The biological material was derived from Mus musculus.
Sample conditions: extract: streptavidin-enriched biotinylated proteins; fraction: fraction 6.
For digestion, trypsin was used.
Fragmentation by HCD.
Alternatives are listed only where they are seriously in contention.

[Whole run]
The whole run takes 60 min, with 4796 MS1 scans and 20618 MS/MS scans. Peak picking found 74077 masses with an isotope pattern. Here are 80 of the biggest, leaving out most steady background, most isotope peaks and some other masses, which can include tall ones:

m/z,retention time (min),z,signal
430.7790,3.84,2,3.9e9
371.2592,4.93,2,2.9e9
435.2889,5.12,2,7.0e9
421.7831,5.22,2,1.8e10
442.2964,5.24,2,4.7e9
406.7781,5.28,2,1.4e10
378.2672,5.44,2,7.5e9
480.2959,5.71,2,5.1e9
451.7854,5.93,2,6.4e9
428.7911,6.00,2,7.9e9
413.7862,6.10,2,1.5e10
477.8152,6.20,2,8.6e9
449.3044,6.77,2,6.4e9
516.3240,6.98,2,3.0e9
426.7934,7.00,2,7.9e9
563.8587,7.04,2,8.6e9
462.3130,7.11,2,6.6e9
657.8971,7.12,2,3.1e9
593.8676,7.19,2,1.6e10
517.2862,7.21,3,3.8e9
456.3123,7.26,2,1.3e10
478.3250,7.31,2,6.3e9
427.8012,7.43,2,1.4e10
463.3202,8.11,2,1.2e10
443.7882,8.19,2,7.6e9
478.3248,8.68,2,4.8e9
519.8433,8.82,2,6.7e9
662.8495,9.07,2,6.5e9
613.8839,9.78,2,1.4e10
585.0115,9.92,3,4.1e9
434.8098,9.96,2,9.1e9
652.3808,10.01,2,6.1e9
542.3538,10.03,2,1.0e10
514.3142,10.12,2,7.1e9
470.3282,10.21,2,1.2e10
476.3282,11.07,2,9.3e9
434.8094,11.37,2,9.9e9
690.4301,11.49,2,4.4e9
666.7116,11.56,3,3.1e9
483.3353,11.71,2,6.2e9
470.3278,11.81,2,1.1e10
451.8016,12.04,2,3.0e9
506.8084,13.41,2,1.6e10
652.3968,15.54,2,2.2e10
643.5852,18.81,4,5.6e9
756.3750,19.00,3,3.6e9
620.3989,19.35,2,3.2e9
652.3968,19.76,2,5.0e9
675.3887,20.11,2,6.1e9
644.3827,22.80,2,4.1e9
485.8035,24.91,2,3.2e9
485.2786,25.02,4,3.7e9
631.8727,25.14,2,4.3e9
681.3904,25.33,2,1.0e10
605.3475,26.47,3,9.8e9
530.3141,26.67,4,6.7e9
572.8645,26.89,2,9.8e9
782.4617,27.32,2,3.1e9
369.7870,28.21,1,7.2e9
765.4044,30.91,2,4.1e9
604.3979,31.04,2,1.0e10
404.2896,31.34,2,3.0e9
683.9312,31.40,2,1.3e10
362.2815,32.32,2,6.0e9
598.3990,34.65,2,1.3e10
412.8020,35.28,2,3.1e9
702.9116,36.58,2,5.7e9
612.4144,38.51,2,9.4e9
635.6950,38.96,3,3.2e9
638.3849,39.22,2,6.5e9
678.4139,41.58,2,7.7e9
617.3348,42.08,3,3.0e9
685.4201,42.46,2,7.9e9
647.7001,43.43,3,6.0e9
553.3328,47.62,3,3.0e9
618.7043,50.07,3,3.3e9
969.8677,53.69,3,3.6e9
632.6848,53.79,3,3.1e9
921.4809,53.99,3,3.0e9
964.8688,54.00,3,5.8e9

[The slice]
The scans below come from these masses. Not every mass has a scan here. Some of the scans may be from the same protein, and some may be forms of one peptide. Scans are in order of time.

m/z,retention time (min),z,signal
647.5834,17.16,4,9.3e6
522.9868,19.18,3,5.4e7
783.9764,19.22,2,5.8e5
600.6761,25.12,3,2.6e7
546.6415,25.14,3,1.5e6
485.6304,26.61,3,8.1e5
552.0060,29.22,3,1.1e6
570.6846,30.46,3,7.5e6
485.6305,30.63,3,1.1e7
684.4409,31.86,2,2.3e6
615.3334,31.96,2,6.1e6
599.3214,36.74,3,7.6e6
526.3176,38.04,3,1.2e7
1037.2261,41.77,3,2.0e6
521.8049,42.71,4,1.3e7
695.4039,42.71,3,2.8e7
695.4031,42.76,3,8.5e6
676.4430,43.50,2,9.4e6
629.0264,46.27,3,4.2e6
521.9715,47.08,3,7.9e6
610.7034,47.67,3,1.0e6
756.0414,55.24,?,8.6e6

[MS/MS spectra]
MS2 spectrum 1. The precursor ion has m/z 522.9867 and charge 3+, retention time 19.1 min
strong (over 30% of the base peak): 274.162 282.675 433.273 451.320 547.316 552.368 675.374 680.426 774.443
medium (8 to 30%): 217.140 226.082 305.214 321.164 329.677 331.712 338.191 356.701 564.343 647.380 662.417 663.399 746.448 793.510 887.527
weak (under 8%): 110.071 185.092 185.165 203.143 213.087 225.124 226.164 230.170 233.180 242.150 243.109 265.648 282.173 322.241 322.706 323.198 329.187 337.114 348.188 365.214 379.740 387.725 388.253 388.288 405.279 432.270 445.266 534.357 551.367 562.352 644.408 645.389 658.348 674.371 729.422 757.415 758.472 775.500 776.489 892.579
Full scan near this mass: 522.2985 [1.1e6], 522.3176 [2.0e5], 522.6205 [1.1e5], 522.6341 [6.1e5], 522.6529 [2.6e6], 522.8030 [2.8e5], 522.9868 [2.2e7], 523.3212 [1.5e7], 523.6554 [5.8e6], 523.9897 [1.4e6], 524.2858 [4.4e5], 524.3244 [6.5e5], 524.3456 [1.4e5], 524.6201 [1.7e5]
Interpreted peaks: 675.374 -> b(3), 552.368 -> y(2), 433.273 -> b(1), 774.443 -> b(4), 451.320 -> y(1), 680.426 -> y(3), 547.316 -> b(2), 793.510 -> y(4), 663.399 -> y(3)-NH3, 305.214 -> tag ion, 647.380 -> a(3), 331.712 -> y(3)-H2O++, 662.417 -> y(3)-H2O, 746.448 -> a(4), 887.527 -> b(5), 242.150 -> LQ internal, 243.109 -> NQ internal, 775.500 -> y(4)-H2O, 757.415 -> b(4)-NH3, 658.348 -> b(3)-NH3, 534.357 -> y(2)-H2O, 776.489 -> y(4)-NH3, 405.279 -> a(1), 388.253 -> y(4)-H2O++, 226.164 -> y(1)++, 892.579 -> y(5)
Rank 1: (tmtpro)-QNQVLQTK(tmtpro), probability 0.99

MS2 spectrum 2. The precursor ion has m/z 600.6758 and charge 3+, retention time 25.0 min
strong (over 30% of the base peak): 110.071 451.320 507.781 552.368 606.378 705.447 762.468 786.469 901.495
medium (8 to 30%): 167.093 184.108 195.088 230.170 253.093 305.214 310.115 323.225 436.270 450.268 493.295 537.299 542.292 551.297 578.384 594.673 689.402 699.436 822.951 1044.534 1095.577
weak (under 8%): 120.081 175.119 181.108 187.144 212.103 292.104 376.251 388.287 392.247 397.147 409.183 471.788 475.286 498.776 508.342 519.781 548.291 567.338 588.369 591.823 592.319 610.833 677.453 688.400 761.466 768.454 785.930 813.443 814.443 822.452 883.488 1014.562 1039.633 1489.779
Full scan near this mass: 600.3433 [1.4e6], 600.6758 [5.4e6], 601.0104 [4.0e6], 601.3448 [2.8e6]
Interpreted peaks: 110.071 -> immonium H, 762.468 -> b(5), 552.368 -> y(2), 606.378 -> b(3), 507.781 -> b(7)++, 705.447 -> b(4), 786.469 -> y(4), 901.495 -> y(5), 451.320 -> y(1), 699.436 -> y(3), 493.295 -> b(2), 253.093 -> HD internal, 167.093 -> GH-CO internal, 551.297 -> b(8)++, 310.115 -> GHD internal, 542.292 -> b(8)-H2O++, 195.088 -> GH internal, 578.384 -> a(3), 450.268 -> b(6)++, 1095.577 -> y(7), 305.214 -> tag ion, 594.673 -> prec-H2O+++, 519.781 -> y(6)++, 677.453 -> a(4), 392.247 -> b(1), 588.369 -> b(3)-H2O, 548.291 -> y(7)++, 475.286 -> b(2)-H2O, 498.776 -> b(7)-H2O++, 409.183 -> VGHD internal, 120.081 -> immonium F, 883.488 -> y(5)-H2O, 768.454 -> y(4)-H2O, 397.147 -> GHDS internal, 1014.562 -> b(7)
Rank 1: (tmtpro)-STLVGHDSFTK(tmtpro), probability 0.75

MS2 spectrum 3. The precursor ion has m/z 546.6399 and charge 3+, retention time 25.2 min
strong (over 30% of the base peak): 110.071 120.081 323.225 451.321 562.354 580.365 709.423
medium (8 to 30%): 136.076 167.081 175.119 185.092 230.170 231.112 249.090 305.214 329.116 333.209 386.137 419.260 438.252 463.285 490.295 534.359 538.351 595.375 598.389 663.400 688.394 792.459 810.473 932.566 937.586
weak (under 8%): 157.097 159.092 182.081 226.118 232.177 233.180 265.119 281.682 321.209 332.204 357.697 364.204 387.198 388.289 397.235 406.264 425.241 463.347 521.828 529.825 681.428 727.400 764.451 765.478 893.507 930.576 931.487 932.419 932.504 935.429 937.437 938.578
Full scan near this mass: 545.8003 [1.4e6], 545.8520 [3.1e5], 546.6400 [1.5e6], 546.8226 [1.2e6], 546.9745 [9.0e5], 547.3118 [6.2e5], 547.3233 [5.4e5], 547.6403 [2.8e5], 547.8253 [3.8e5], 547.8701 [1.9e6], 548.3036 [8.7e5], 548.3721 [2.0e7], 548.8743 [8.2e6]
Interpreted peaks: 562.354 -> b(3), 120.081 -> immonium F, 451.321 -> y(1), 580.365 -> y(2), 709.423 -> b(4), 463.285 -> b(2), 534.359 -> a(3), 305.214 -> tag ion, 663.400 -> y(3)-CH4SO, 792.459 -> b(5)-H2O, 810.473 -> b(5), 249.090 -> TM(ox) internal, 727.400 -> y(3), 364.204 -> y(3)++, 681.428 -> a(4), 764.451 -> y(4)-CH4SO, 893.507 -> b(6)-H2O, 406.264 -> b(1), 332.204 -> y(3)-CH4SO++, 157.097 -> GV internal, 281.682 -> y(2)-H2O++
Rank 1: (tmtpro)-TGVFTTM(ox)EK(tmtpro), probability 0.99

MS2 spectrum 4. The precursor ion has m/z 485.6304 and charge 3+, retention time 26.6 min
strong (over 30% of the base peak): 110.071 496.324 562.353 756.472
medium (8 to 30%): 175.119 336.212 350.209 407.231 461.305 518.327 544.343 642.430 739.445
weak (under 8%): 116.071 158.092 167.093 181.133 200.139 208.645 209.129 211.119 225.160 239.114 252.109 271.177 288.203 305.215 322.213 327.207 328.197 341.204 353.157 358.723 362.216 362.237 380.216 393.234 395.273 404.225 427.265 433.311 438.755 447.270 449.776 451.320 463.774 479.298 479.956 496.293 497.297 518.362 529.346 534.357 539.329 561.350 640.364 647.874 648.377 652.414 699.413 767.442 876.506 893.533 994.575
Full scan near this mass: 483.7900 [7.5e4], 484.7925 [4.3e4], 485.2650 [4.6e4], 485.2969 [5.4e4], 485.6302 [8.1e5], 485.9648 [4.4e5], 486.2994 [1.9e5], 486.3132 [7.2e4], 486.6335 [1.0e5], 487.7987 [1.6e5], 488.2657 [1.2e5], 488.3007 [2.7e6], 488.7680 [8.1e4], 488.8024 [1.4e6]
Interpreted peaks: 110.071 -> immonium H, 562.353 -> b(3), 756.472 -> y(6), 642.430 -> y(5), 407.231 -> b(5)++, 350.209 -> b(4)++, 461.305 -> b(2), 175.119 -> y(1), 544.343 -> b(3)-H2O, 739.445 -> y(6)-NH3, 479.956 -> prec-NH3+++, 362.237 -> b(1), 893.533 -> y(7), 341.204 -> b(4)-H2O++, 534.357 -> a(3), 433.311 -> a(2), 438.755 -> y(7)-NH3++, 447.270 -> y(7)++, 239.114 -> TH internal, 994.575 -> y(8), 271.177 -> y(2)-NH3, 463.774 -> b(6)++, 158.092 -> y(1)-NH3, 252.109 -> HN internal, 699.413 -> b(4), 353.157 -> THN internal, 529.346 -> y(4), 288.203 -> y(2), 876.506 -> y(7)-NH3, 211.119 -> TH-CO internal, 305.215 -> tag ion
Rank 1: (tmtpro)-GVTHNIQLLR, probability 0.75

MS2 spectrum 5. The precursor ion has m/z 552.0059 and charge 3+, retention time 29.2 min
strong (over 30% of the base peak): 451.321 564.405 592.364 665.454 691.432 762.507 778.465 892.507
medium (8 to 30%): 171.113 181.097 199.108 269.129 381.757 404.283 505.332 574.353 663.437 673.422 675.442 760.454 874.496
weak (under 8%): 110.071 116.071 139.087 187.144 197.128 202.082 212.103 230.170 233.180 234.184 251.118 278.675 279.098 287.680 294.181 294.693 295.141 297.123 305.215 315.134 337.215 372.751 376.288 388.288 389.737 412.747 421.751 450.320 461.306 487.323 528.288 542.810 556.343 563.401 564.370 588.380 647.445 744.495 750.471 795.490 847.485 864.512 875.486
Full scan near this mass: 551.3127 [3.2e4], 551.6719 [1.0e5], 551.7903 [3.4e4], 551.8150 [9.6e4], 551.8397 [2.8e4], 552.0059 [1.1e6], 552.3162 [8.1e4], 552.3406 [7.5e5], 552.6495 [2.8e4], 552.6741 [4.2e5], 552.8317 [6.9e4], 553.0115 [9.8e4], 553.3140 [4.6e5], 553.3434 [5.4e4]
Interpreted peaks: 451.321 -> y(1), 564.405 -> y(2), 592.364 -> b(3), 665.454 -> y(3), 892.507 -> b(6), 691.432 -> b(4), 778.465 -> b(5), 762.507 -> y(4), 760.454 -> b(5)-H2O, 574.353 -> b(3)-H2O, 404.283 -> b(1), 381.757 -> y(4)++, 199.108 -> PT internal, 181.097 -> PT-H2O internal, 171.113 -> PT-CO internal, 505.332 -> b(2), 874.496 -> b(6)-H2O, 673.422 -> b(4)-H2O, 663.437 -> a(4), 744.495 -> y(4)-H2O, 305.215 -> tag ion, 864.512 -> a(6), 202.082 -> SN internal, 875.486 -> b(6)-NH3, 376.288 -> a(1), 647.445 -> y(3)-H2O, 750.471 -> a(5), 372.751 -> y(4)-H2O++, 212.103 -> NP internal, 487.323 -> b(2)-H2O, 564.370 -> a(3)
Rank 1: (tmtpro)-VTSVSNPTIK(tmtpro), probability 0.99

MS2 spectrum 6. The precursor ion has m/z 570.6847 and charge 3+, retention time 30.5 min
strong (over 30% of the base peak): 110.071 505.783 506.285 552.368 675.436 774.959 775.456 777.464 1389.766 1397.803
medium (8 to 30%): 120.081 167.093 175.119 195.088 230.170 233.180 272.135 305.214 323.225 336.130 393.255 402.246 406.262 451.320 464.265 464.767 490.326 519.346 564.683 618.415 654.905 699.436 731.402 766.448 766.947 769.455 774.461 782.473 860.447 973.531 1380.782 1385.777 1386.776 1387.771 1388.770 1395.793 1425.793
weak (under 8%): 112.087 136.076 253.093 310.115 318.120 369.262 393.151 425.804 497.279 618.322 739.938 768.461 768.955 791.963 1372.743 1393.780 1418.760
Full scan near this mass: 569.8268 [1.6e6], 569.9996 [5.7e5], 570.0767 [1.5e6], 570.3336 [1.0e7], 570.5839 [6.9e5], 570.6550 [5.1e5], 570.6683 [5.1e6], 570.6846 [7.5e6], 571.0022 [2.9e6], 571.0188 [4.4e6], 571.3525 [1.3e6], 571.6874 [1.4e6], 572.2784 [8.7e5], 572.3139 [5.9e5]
Interpreted peaks: 175.119 -> y(1), 654.905 -> b(6)++, 490.326 -> b(3)++, 402.246 -> y(3), 973.531 -> y(8), 731.402 -> y(6), 305.214 -> tag ion, 860.447 -> y(7), 564.683 -> prec-H2O+++, 272.135 -> y(2)-NH3, 768.461 -> b(8)++, 369.262 -> b(1)++, 112.087 -> immonium R-NH3, 618.322 -> y(5), 425.804 -> b(2)++
Rank 1: (tmtpro)-K(tmtpro)IEISELNR, probability 0.90

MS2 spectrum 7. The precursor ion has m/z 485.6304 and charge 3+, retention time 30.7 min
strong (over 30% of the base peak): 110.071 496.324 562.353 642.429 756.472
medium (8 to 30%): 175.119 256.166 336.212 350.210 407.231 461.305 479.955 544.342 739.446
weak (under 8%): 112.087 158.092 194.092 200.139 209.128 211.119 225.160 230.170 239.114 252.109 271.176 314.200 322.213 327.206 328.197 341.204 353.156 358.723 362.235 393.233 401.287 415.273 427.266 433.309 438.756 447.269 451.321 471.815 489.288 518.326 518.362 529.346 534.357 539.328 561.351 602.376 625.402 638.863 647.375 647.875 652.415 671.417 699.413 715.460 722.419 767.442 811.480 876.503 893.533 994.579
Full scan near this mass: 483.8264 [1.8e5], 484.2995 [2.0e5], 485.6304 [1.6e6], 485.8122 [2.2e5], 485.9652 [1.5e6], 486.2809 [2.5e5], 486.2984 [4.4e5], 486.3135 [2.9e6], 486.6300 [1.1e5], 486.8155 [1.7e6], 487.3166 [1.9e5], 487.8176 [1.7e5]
Interpreted peaks: 110.071 -> immonium H, 562.353 -> b(3), 756.472 -> y(6), 642.429 -> y(5), 407.231 -> b(5)++, 350.210 -> b(4)++, 461.305 -> b(2), 175.119 -> y(1), 544.342 -> b(3)-H2O, 739.446 -> y(6)-NH3, 479.955 -> prec-NH3+++, 362.235 -> b(1), 341.204 -> b(4)-H2O++, 529.346 -> y(4), 893.533 -> y(7), 534.357 -> a(3), 433.309 -> a(2), 158.092 -> y(1)-NH3, 994.579 -> y(8), 447.269 -> y(7)++, 271.176 -> y(2)-NH3, 401.287 -> y(3), 252.109 -> HN internal, 438.756 -> y(7)-NH3++, 699.413 -> b(4), 625.402 -> y(5)-NH3, 112.087 -> immonium R-NH3, 211.119 -> TH-CO internal, 876.503 -> y(7)-NH3, 239.114 -> TH internal, 353.156 -> THN internal, 671.417 -> a(4)
Rank 1: (tmtpro)-GVTHNIQLLR, probability 0.75

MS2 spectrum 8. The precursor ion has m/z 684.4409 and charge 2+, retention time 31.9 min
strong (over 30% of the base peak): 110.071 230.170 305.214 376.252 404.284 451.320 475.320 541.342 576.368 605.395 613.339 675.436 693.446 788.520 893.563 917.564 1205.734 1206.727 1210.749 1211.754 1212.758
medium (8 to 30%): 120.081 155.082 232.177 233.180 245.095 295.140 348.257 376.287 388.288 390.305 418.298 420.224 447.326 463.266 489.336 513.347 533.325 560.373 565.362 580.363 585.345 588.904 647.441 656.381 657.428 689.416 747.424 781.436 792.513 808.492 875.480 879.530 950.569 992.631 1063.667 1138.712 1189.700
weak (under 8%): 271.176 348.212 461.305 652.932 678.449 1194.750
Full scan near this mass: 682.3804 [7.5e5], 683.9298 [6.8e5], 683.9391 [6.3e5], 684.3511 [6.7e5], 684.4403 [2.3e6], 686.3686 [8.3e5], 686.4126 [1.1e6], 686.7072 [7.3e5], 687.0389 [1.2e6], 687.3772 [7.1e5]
Interpreted peaks: 451.320 -> y(1), 675.436 -> b(4), 376.252 -> b(1), 693.446 -> y(3), 305.214 -> tag ion, 475.320 -> b(2), 576.368 -> b(3), 788.520 -> b(5), 893.563 -> y(5), 917.564 -> b(6), 580.363 -> y(2), 647.441 -> a(4), 992.631 -> y(6), 348.257 -> a(1), 792.513 -> y(4), 657.428 -> b(4)-H2O, 447.326 -> a(2)
Rank 1: (tmtpro)-AVTVLEK(tmtpro), probability 0.98

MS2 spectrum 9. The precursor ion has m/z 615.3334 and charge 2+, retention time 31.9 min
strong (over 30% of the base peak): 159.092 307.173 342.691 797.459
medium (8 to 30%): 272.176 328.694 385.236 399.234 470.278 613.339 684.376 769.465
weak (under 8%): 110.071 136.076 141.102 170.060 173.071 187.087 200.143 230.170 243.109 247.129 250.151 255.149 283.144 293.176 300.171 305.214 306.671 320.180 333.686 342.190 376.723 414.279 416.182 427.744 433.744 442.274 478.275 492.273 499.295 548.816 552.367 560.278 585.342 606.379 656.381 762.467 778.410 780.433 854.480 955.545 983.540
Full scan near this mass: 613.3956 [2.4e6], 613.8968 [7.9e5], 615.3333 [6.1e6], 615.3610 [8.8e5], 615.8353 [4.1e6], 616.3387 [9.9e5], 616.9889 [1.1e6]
Interpreted peaks: no assignments
Rank 1: none found

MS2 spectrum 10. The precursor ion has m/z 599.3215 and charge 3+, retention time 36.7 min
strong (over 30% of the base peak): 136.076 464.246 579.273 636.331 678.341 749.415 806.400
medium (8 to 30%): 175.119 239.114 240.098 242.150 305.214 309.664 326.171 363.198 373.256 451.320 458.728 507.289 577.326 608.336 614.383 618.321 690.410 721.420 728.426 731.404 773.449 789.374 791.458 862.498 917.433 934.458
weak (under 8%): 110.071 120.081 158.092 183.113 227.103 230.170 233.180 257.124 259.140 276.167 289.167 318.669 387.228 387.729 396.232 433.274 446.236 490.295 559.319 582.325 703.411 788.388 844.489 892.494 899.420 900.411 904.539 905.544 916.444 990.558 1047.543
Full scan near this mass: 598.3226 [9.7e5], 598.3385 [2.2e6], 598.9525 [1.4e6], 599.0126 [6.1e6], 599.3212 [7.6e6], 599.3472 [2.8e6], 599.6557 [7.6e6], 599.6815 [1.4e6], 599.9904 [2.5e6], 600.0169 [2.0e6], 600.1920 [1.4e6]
Interpreted peaks: 636.331 -> b(2), 749.415 -> b(3), 579.273 -> y(5), 464.246 -> y(4), 678.341 -> y(6), 806.400 -> y(7), 175.119 -> y(1), 862.498 -> b(4), 934.458 -> y(8), 917.433 -> y(8)-NH3, 507.289 -> b(1), 731.404 -> b(3)-H2O, 721.420 -> a(3), 305.214 -> tag ion, 608.336 -> a(2), 458.728 -> y(8)-H2O++, 789.374 -> y(7)-NH3, 618.321 -> b(2)-H2O, 242.150 -> LQ internal, 363.198 -> y(3), 257.124 -> QQ internal, 788.388 -> y(7)-H2O, 158.092 -> y(1)-NH3, 259.140 -> y(2)-NH3, 990.558 -> b(5), 844.489 -> b(4)-H2O, 446.236 -> y(4)-H2O, 1047.543 -> y(9), 276.167 -> y(2), 916.444 -> y(8)-H2O
Rank 1: (tmtpro)-W(ox)ELLQQVDTSTR, probability 0.90

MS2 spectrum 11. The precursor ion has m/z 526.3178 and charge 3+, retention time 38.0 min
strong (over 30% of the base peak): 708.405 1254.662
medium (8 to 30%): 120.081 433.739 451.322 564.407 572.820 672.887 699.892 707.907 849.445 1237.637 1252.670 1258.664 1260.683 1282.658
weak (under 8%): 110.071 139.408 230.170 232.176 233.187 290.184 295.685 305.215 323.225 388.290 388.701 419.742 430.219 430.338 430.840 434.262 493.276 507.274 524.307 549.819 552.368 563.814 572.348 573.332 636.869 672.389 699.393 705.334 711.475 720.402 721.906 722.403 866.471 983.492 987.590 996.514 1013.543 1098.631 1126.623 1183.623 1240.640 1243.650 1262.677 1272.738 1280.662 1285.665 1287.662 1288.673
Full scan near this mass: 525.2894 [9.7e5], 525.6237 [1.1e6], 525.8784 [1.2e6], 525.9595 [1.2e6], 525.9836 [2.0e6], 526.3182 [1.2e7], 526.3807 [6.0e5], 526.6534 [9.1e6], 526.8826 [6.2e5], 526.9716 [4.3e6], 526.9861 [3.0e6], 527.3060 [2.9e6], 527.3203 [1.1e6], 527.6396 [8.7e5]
Interpreted peaks: 120.081 -> immonium F, 451.322 -> y(1), 564.407 -> y(2), 849.445 -> b(4)-NH3, 433.739 -> b(4)++, 711.475 -> y(3), 573.332 -> b(2)-NH3, 720.402 -> b(3)-NH3, 996.514 -> b(5)-NH3, 563.814 -> b(6)++, 1126.623 -> b(6), 295.685 -> b(2)++, 1098.631 -> a(6), 866.471 -> b(4), 305.215 -> tag ion, 507.274 -> b(5)++, 1013.543 -> b(5), 987.590 -> y(5), 434.262 -> b(1), 572.348 -> y(6)++
Rank 1: (tmtpro)-ERFEFLK(tmtpro), probability 0.95

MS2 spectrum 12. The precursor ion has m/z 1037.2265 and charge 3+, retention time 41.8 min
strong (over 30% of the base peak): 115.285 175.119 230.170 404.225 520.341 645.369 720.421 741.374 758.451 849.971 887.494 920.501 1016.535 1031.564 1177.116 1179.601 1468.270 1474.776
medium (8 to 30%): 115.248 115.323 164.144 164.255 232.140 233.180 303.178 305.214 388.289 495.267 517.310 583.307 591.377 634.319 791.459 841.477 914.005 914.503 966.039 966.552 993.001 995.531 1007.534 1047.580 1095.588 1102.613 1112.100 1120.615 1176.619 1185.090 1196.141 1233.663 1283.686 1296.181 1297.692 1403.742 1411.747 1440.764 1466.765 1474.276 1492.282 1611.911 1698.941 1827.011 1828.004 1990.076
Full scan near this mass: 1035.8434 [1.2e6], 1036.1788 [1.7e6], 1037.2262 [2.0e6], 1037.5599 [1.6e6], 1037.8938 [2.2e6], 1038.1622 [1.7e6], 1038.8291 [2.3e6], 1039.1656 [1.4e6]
Interpreted peaks: 1031.564 -> prec-NH3+++, 1468.270 -> b(21)++, 404.225 -> y(4), 758.451 -> y(7), 1179.601 -> y(10), 175.119 -> y(1), 720.421 -> b(4), 520.341 -> b(2), 741.374 -> b(11)-NH3++, 887.494 -> y(8), 920.501 -> b(6), 645.369 -> y(6), 849.971 -> y(12)++, 1177.116 -> b(15)++ iso1, 1016.535 -> y(9), 305.214 -> tag ion, 232.140 -> y(2), 303.178 -> y(3), 517.310 -> y(5), 966.039 -> b(12)++, 791.459 -> b(5), 1698.941 -> y(12), 1120.615 -> b(8), 1007.534 -> b(7), 914.503 -> y(13)++ iso1, 1283.686 -> b(9), 1611.911 -> y(11), 995.531 -> y(14)++, 1095.588 -> y(16)++, 591.377 -> b(3), 1176.619 -> b(15)++, 1411.747 -> b(10), 1828.004 -> y(13) iso1, 914.005 -> y(13)++, 1102.613 -> b(8)-H2O, 495.267 -> b(7)-H2O++, 1827.011 -> y(13), 1990.076 -> y(14), 1112.100 -> b(14)++, 1047.580 -> b(13)++
Rank 1: SK(tmtpro)AEAESLYQSK(tmtpro)YEELQITAGR, probability 0.99

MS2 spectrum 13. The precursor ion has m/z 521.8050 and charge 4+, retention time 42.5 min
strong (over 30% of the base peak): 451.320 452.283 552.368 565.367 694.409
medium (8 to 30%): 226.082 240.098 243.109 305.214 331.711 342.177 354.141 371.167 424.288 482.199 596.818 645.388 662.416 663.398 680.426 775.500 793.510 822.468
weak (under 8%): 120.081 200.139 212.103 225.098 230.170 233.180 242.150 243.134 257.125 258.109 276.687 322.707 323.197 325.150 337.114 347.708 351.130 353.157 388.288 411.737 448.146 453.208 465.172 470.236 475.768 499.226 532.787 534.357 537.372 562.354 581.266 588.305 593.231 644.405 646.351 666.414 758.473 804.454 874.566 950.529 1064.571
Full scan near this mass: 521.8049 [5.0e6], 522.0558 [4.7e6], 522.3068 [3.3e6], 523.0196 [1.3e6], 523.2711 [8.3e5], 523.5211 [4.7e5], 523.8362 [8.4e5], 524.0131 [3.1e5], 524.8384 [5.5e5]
Compared with scan 1, this peptide measures about 517.25 Da heavier. Shared peaks include scan 1's y(1), y(2), y(3) and y(4). Shifted by that mass: scan 1's b(1) to 950.529 (b(5) here), b(2) to 1064.571 (b(6) here).
Interpreted peaks: 452.283 -> b(1), 565.367 -> b(2), 694.409 -> b(3), 552.368 -> y(2), 451.320 -> y(1), 243.109 -> QN internal, 680.426 -> y(3), 822.468 -> b(4), 240.098 -> EQ-H2O internal, 662.416 -> y(3)-H2O, 663.398 -> y(3)-NH3, 793.510 -> y(4), 775.500 -> y(4)-H2O, 424.288 -> a(1), 305.214 -> tag ion, 371.167 -> QQN internal, 342.177 -> NQV internal, 331.711 -> y(3)-H2O++, 950.529 -> b(5), 537.372 -> a(2), 534.357 -> y(2)-H2O, 666.414 -> a(3), 120.081 -> immonium F, 257.125 -> QQ internal, 276.687 -> y(2)++, 499.226 -> QQNQ internal, 470.236 -> QNQV internal, 242.150 -> LQ internal, 243.134 -> LE internal, 258.109 -> EQ internal, 804.454 -> b(4)-H2O, 1064.571 -> b(6), 874.566 -> y(5)-H2O
Rank 1: (tmtpro)-FLEQQNQVLQTK(tmtpro), probability 0.99

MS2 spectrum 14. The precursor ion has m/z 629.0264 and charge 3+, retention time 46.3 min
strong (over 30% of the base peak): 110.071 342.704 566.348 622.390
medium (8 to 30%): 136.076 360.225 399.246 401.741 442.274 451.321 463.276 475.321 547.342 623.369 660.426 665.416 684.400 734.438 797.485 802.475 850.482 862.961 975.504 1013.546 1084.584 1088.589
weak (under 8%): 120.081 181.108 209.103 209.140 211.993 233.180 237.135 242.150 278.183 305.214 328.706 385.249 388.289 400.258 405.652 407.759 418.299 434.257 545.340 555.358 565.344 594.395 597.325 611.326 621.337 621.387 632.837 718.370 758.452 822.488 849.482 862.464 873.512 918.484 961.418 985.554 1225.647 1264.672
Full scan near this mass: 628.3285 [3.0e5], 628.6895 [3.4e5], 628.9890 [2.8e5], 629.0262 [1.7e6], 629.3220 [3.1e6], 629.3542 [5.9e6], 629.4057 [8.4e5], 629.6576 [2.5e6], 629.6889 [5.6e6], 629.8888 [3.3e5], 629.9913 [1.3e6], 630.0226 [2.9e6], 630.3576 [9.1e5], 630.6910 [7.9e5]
Interpreted peaks: 110.071 -> immonium H, 660.426 -> b(3), 399.246 -> b(4)++, 975.504 -> y(9), 1088.589 -> y(10), 547.342 -> b(2), 797.485 -> b(4), 305.214 -> tag ion, 918.484 -> y(8), 434.257 -> b(1), 545.340 -> y(5), 1225.647 -> y(11), 758.452 -> y(7), 621.337 -> b(8)++
Rank 1: (tmtpro)-ELLHLGC(cam)NVVIASR, probability 0.99

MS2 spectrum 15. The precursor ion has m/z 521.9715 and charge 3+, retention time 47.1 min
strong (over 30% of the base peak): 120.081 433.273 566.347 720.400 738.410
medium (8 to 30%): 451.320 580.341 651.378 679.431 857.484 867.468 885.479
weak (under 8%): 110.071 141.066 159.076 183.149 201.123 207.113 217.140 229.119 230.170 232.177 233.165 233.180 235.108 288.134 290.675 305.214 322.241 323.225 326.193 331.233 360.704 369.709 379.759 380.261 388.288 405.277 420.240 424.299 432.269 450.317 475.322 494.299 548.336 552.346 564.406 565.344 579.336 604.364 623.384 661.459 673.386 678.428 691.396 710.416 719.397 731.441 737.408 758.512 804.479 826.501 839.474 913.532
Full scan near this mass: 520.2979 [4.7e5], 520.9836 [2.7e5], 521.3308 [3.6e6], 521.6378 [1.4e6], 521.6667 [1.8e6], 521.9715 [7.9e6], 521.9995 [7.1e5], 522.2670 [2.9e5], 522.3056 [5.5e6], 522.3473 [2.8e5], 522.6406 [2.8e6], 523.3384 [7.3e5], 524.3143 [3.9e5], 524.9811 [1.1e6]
Interpreted peaks: 120.081 -> immonium F, 566.347 -> y(2), 720.400 -> b(4)-H2O, 433.273 -> b(1), 738.410 -> b(4), 451.320 -> y(1), 580.341 -> b(2), 651.378 -> b(3), 679.431 -> y(3), 885.479 -> b(5), 857.484 -> a(5), 867.468 -> b(5)-H2O, 207.113 -> SF-CO internal, 305.214 -> tag ion, 710.416 -> a(4), 623.384 -> a(3), 552.346 -> a(2), 405.277 -> a(1), 141.066 -> AS-H2O internal, 826.501 -> y(4), 201.123 -> ID-CO internal, 235.108 -> SF internal, 913.532 -> y(5), 548.336 -> y(2)-H2O, 229.119 -> ID internal, 159.076 -> AS internal
Rank 1: (tmtpro)-QFASFIDK(tmtpro), probability 0.99

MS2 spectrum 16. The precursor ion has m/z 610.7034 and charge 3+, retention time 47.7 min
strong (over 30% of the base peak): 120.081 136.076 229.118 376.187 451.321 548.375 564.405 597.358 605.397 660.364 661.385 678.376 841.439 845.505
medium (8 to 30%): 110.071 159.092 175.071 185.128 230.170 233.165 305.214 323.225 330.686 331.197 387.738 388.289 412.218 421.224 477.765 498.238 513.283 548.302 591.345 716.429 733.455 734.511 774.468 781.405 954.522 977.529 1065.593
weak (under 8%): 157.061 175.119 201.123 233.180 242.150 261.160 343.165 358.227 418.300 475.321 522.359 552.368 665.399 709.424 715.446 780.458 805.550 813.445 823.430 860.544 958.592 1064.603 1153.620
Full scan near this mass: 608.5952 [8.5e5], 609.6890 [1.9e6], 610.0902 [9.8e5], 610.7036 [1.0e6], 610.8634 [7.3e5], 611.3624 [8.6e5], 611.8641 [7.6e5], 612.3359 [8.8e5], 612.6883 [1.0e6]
Interpreted peaks: 451.321 -> y(1), 136.076 -> immonium Y, 841.439 -> b(5), 564.405 -> y(2), 678.376 -> b(4), 660.364 -> b(4)-H2O, 734.511 -> y(4), 305.214 -> tag ion, 591.345 -> b(3), 954.522 -> b(6), 823.430 -> b(5)-H2O, 805.550 -> y(5), 813.445 -> a(5), 242.150 -> AGL internal, 1153.620 -> b(9)
Rank 1: (tmtpro)-TGQSYLAAGLLK(tmtpro), probability 0.99

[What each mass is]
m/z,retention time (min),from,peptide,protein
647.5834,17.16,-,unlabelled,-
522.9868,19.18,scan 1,(tmtpro)-QNQVLQTK(tmtpro),"KRT1 of Homo sapiens (or a close relative), a contaminant"
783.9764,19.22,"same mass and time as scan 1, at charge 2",(tmtpro)-QNQVLQTK(tmtpro),"KRT1 of Homo sapiens (or a close relative), a contaminant"
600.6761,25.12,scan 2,(tmtpro)-STLVGHDSFTK(tmtpro) (uncertain),-
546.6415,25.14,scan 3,(tmtpro)-TGVFTTM(ox)EK(tmtpro),Gapdh
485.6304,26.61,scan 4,(tmtpro)-GVTHNIQLLR (uncertain),-
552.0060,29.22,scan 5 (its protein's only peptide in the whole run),(tmtpro)-VTSVSNPTIK(tmtpro),Arhgef7 (rests on one peptide)
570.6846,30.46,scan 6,(tmtpro)-K(tmtpro)IEISELNR,"KRT1 of Homo sapiens (or a close relative), a contaminant"
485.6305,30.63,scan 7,(tmtpro)-GVTHNIQLLR (uncertain),-
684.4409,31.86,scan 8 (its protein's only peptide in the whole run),(tmtpro)-AVTVLEK(tmtpro),Hlcs (rests on one peptide)
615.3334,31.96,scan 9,unlabelled,-
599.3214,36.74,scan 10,(tmtpro)-W(ox)ELLQQVDTSTR,"KRT1 of Homo sapiens (or a close relative), a contaminant"
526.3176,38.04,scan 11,(tmtpro)-ERFEFLK(tmtpro),Aco1
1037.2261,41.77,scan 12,SK(tmtpro)AEAESLYQSK(tmtpro)YEELQITAGR,"KRT1 of Homo sapiens (or a close relative), a contaminant"
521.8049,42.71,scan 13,(tmtpro)-FLEQQNQVLQTK(tmtpro),"KRT1 of Homo sapiens (or a close relative), a contaminant"
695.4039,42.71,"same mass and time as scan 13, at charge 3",(tmtpro)-FLEQQNQVLQTK(tmtpro),"KRT1 of Homo sapiens (or a close relative), a contaminant"
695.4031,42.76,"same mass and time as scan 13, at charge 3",(tmtpro)-FLEQQNQVLQTK(tmtpro),"KRT1 of Homo sapiens (or a close relative), a contaminant"
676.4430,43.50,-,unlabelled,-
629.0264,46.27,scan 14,(tmtpro)-ELLHLGC(cam)NVVIASR,Pecr
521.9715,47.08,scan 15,(tmtpro)-QFASFIDK(tmtpro),"KRT1 of Homo sapiens (or a close relative), a contaminant"
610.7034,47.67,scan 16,(tmtpro)-TGQSYLAAGLLK(tmtpro),Pecr
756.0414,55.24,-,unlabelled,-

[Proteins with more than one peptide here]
- Scans 1, 6, 10, 12, 13 and 15: 6 peptides of Keratin, type II cytoskeletal 1 (KRT1, P04264, Homo sapiens), a common contaminant. These scans cover residues 190-197, 200-223, 365-386 and 395-403 of its 644 residues. 2 of the peptides could also come from a close relative.
- Scans 14 and 16: 2 peptides of Peroxisomal trans-2-enoyl-CoA reductase (Pecr, Q99MZ7). These scans cover residues 6-17 and 37-50 of its 303 residues.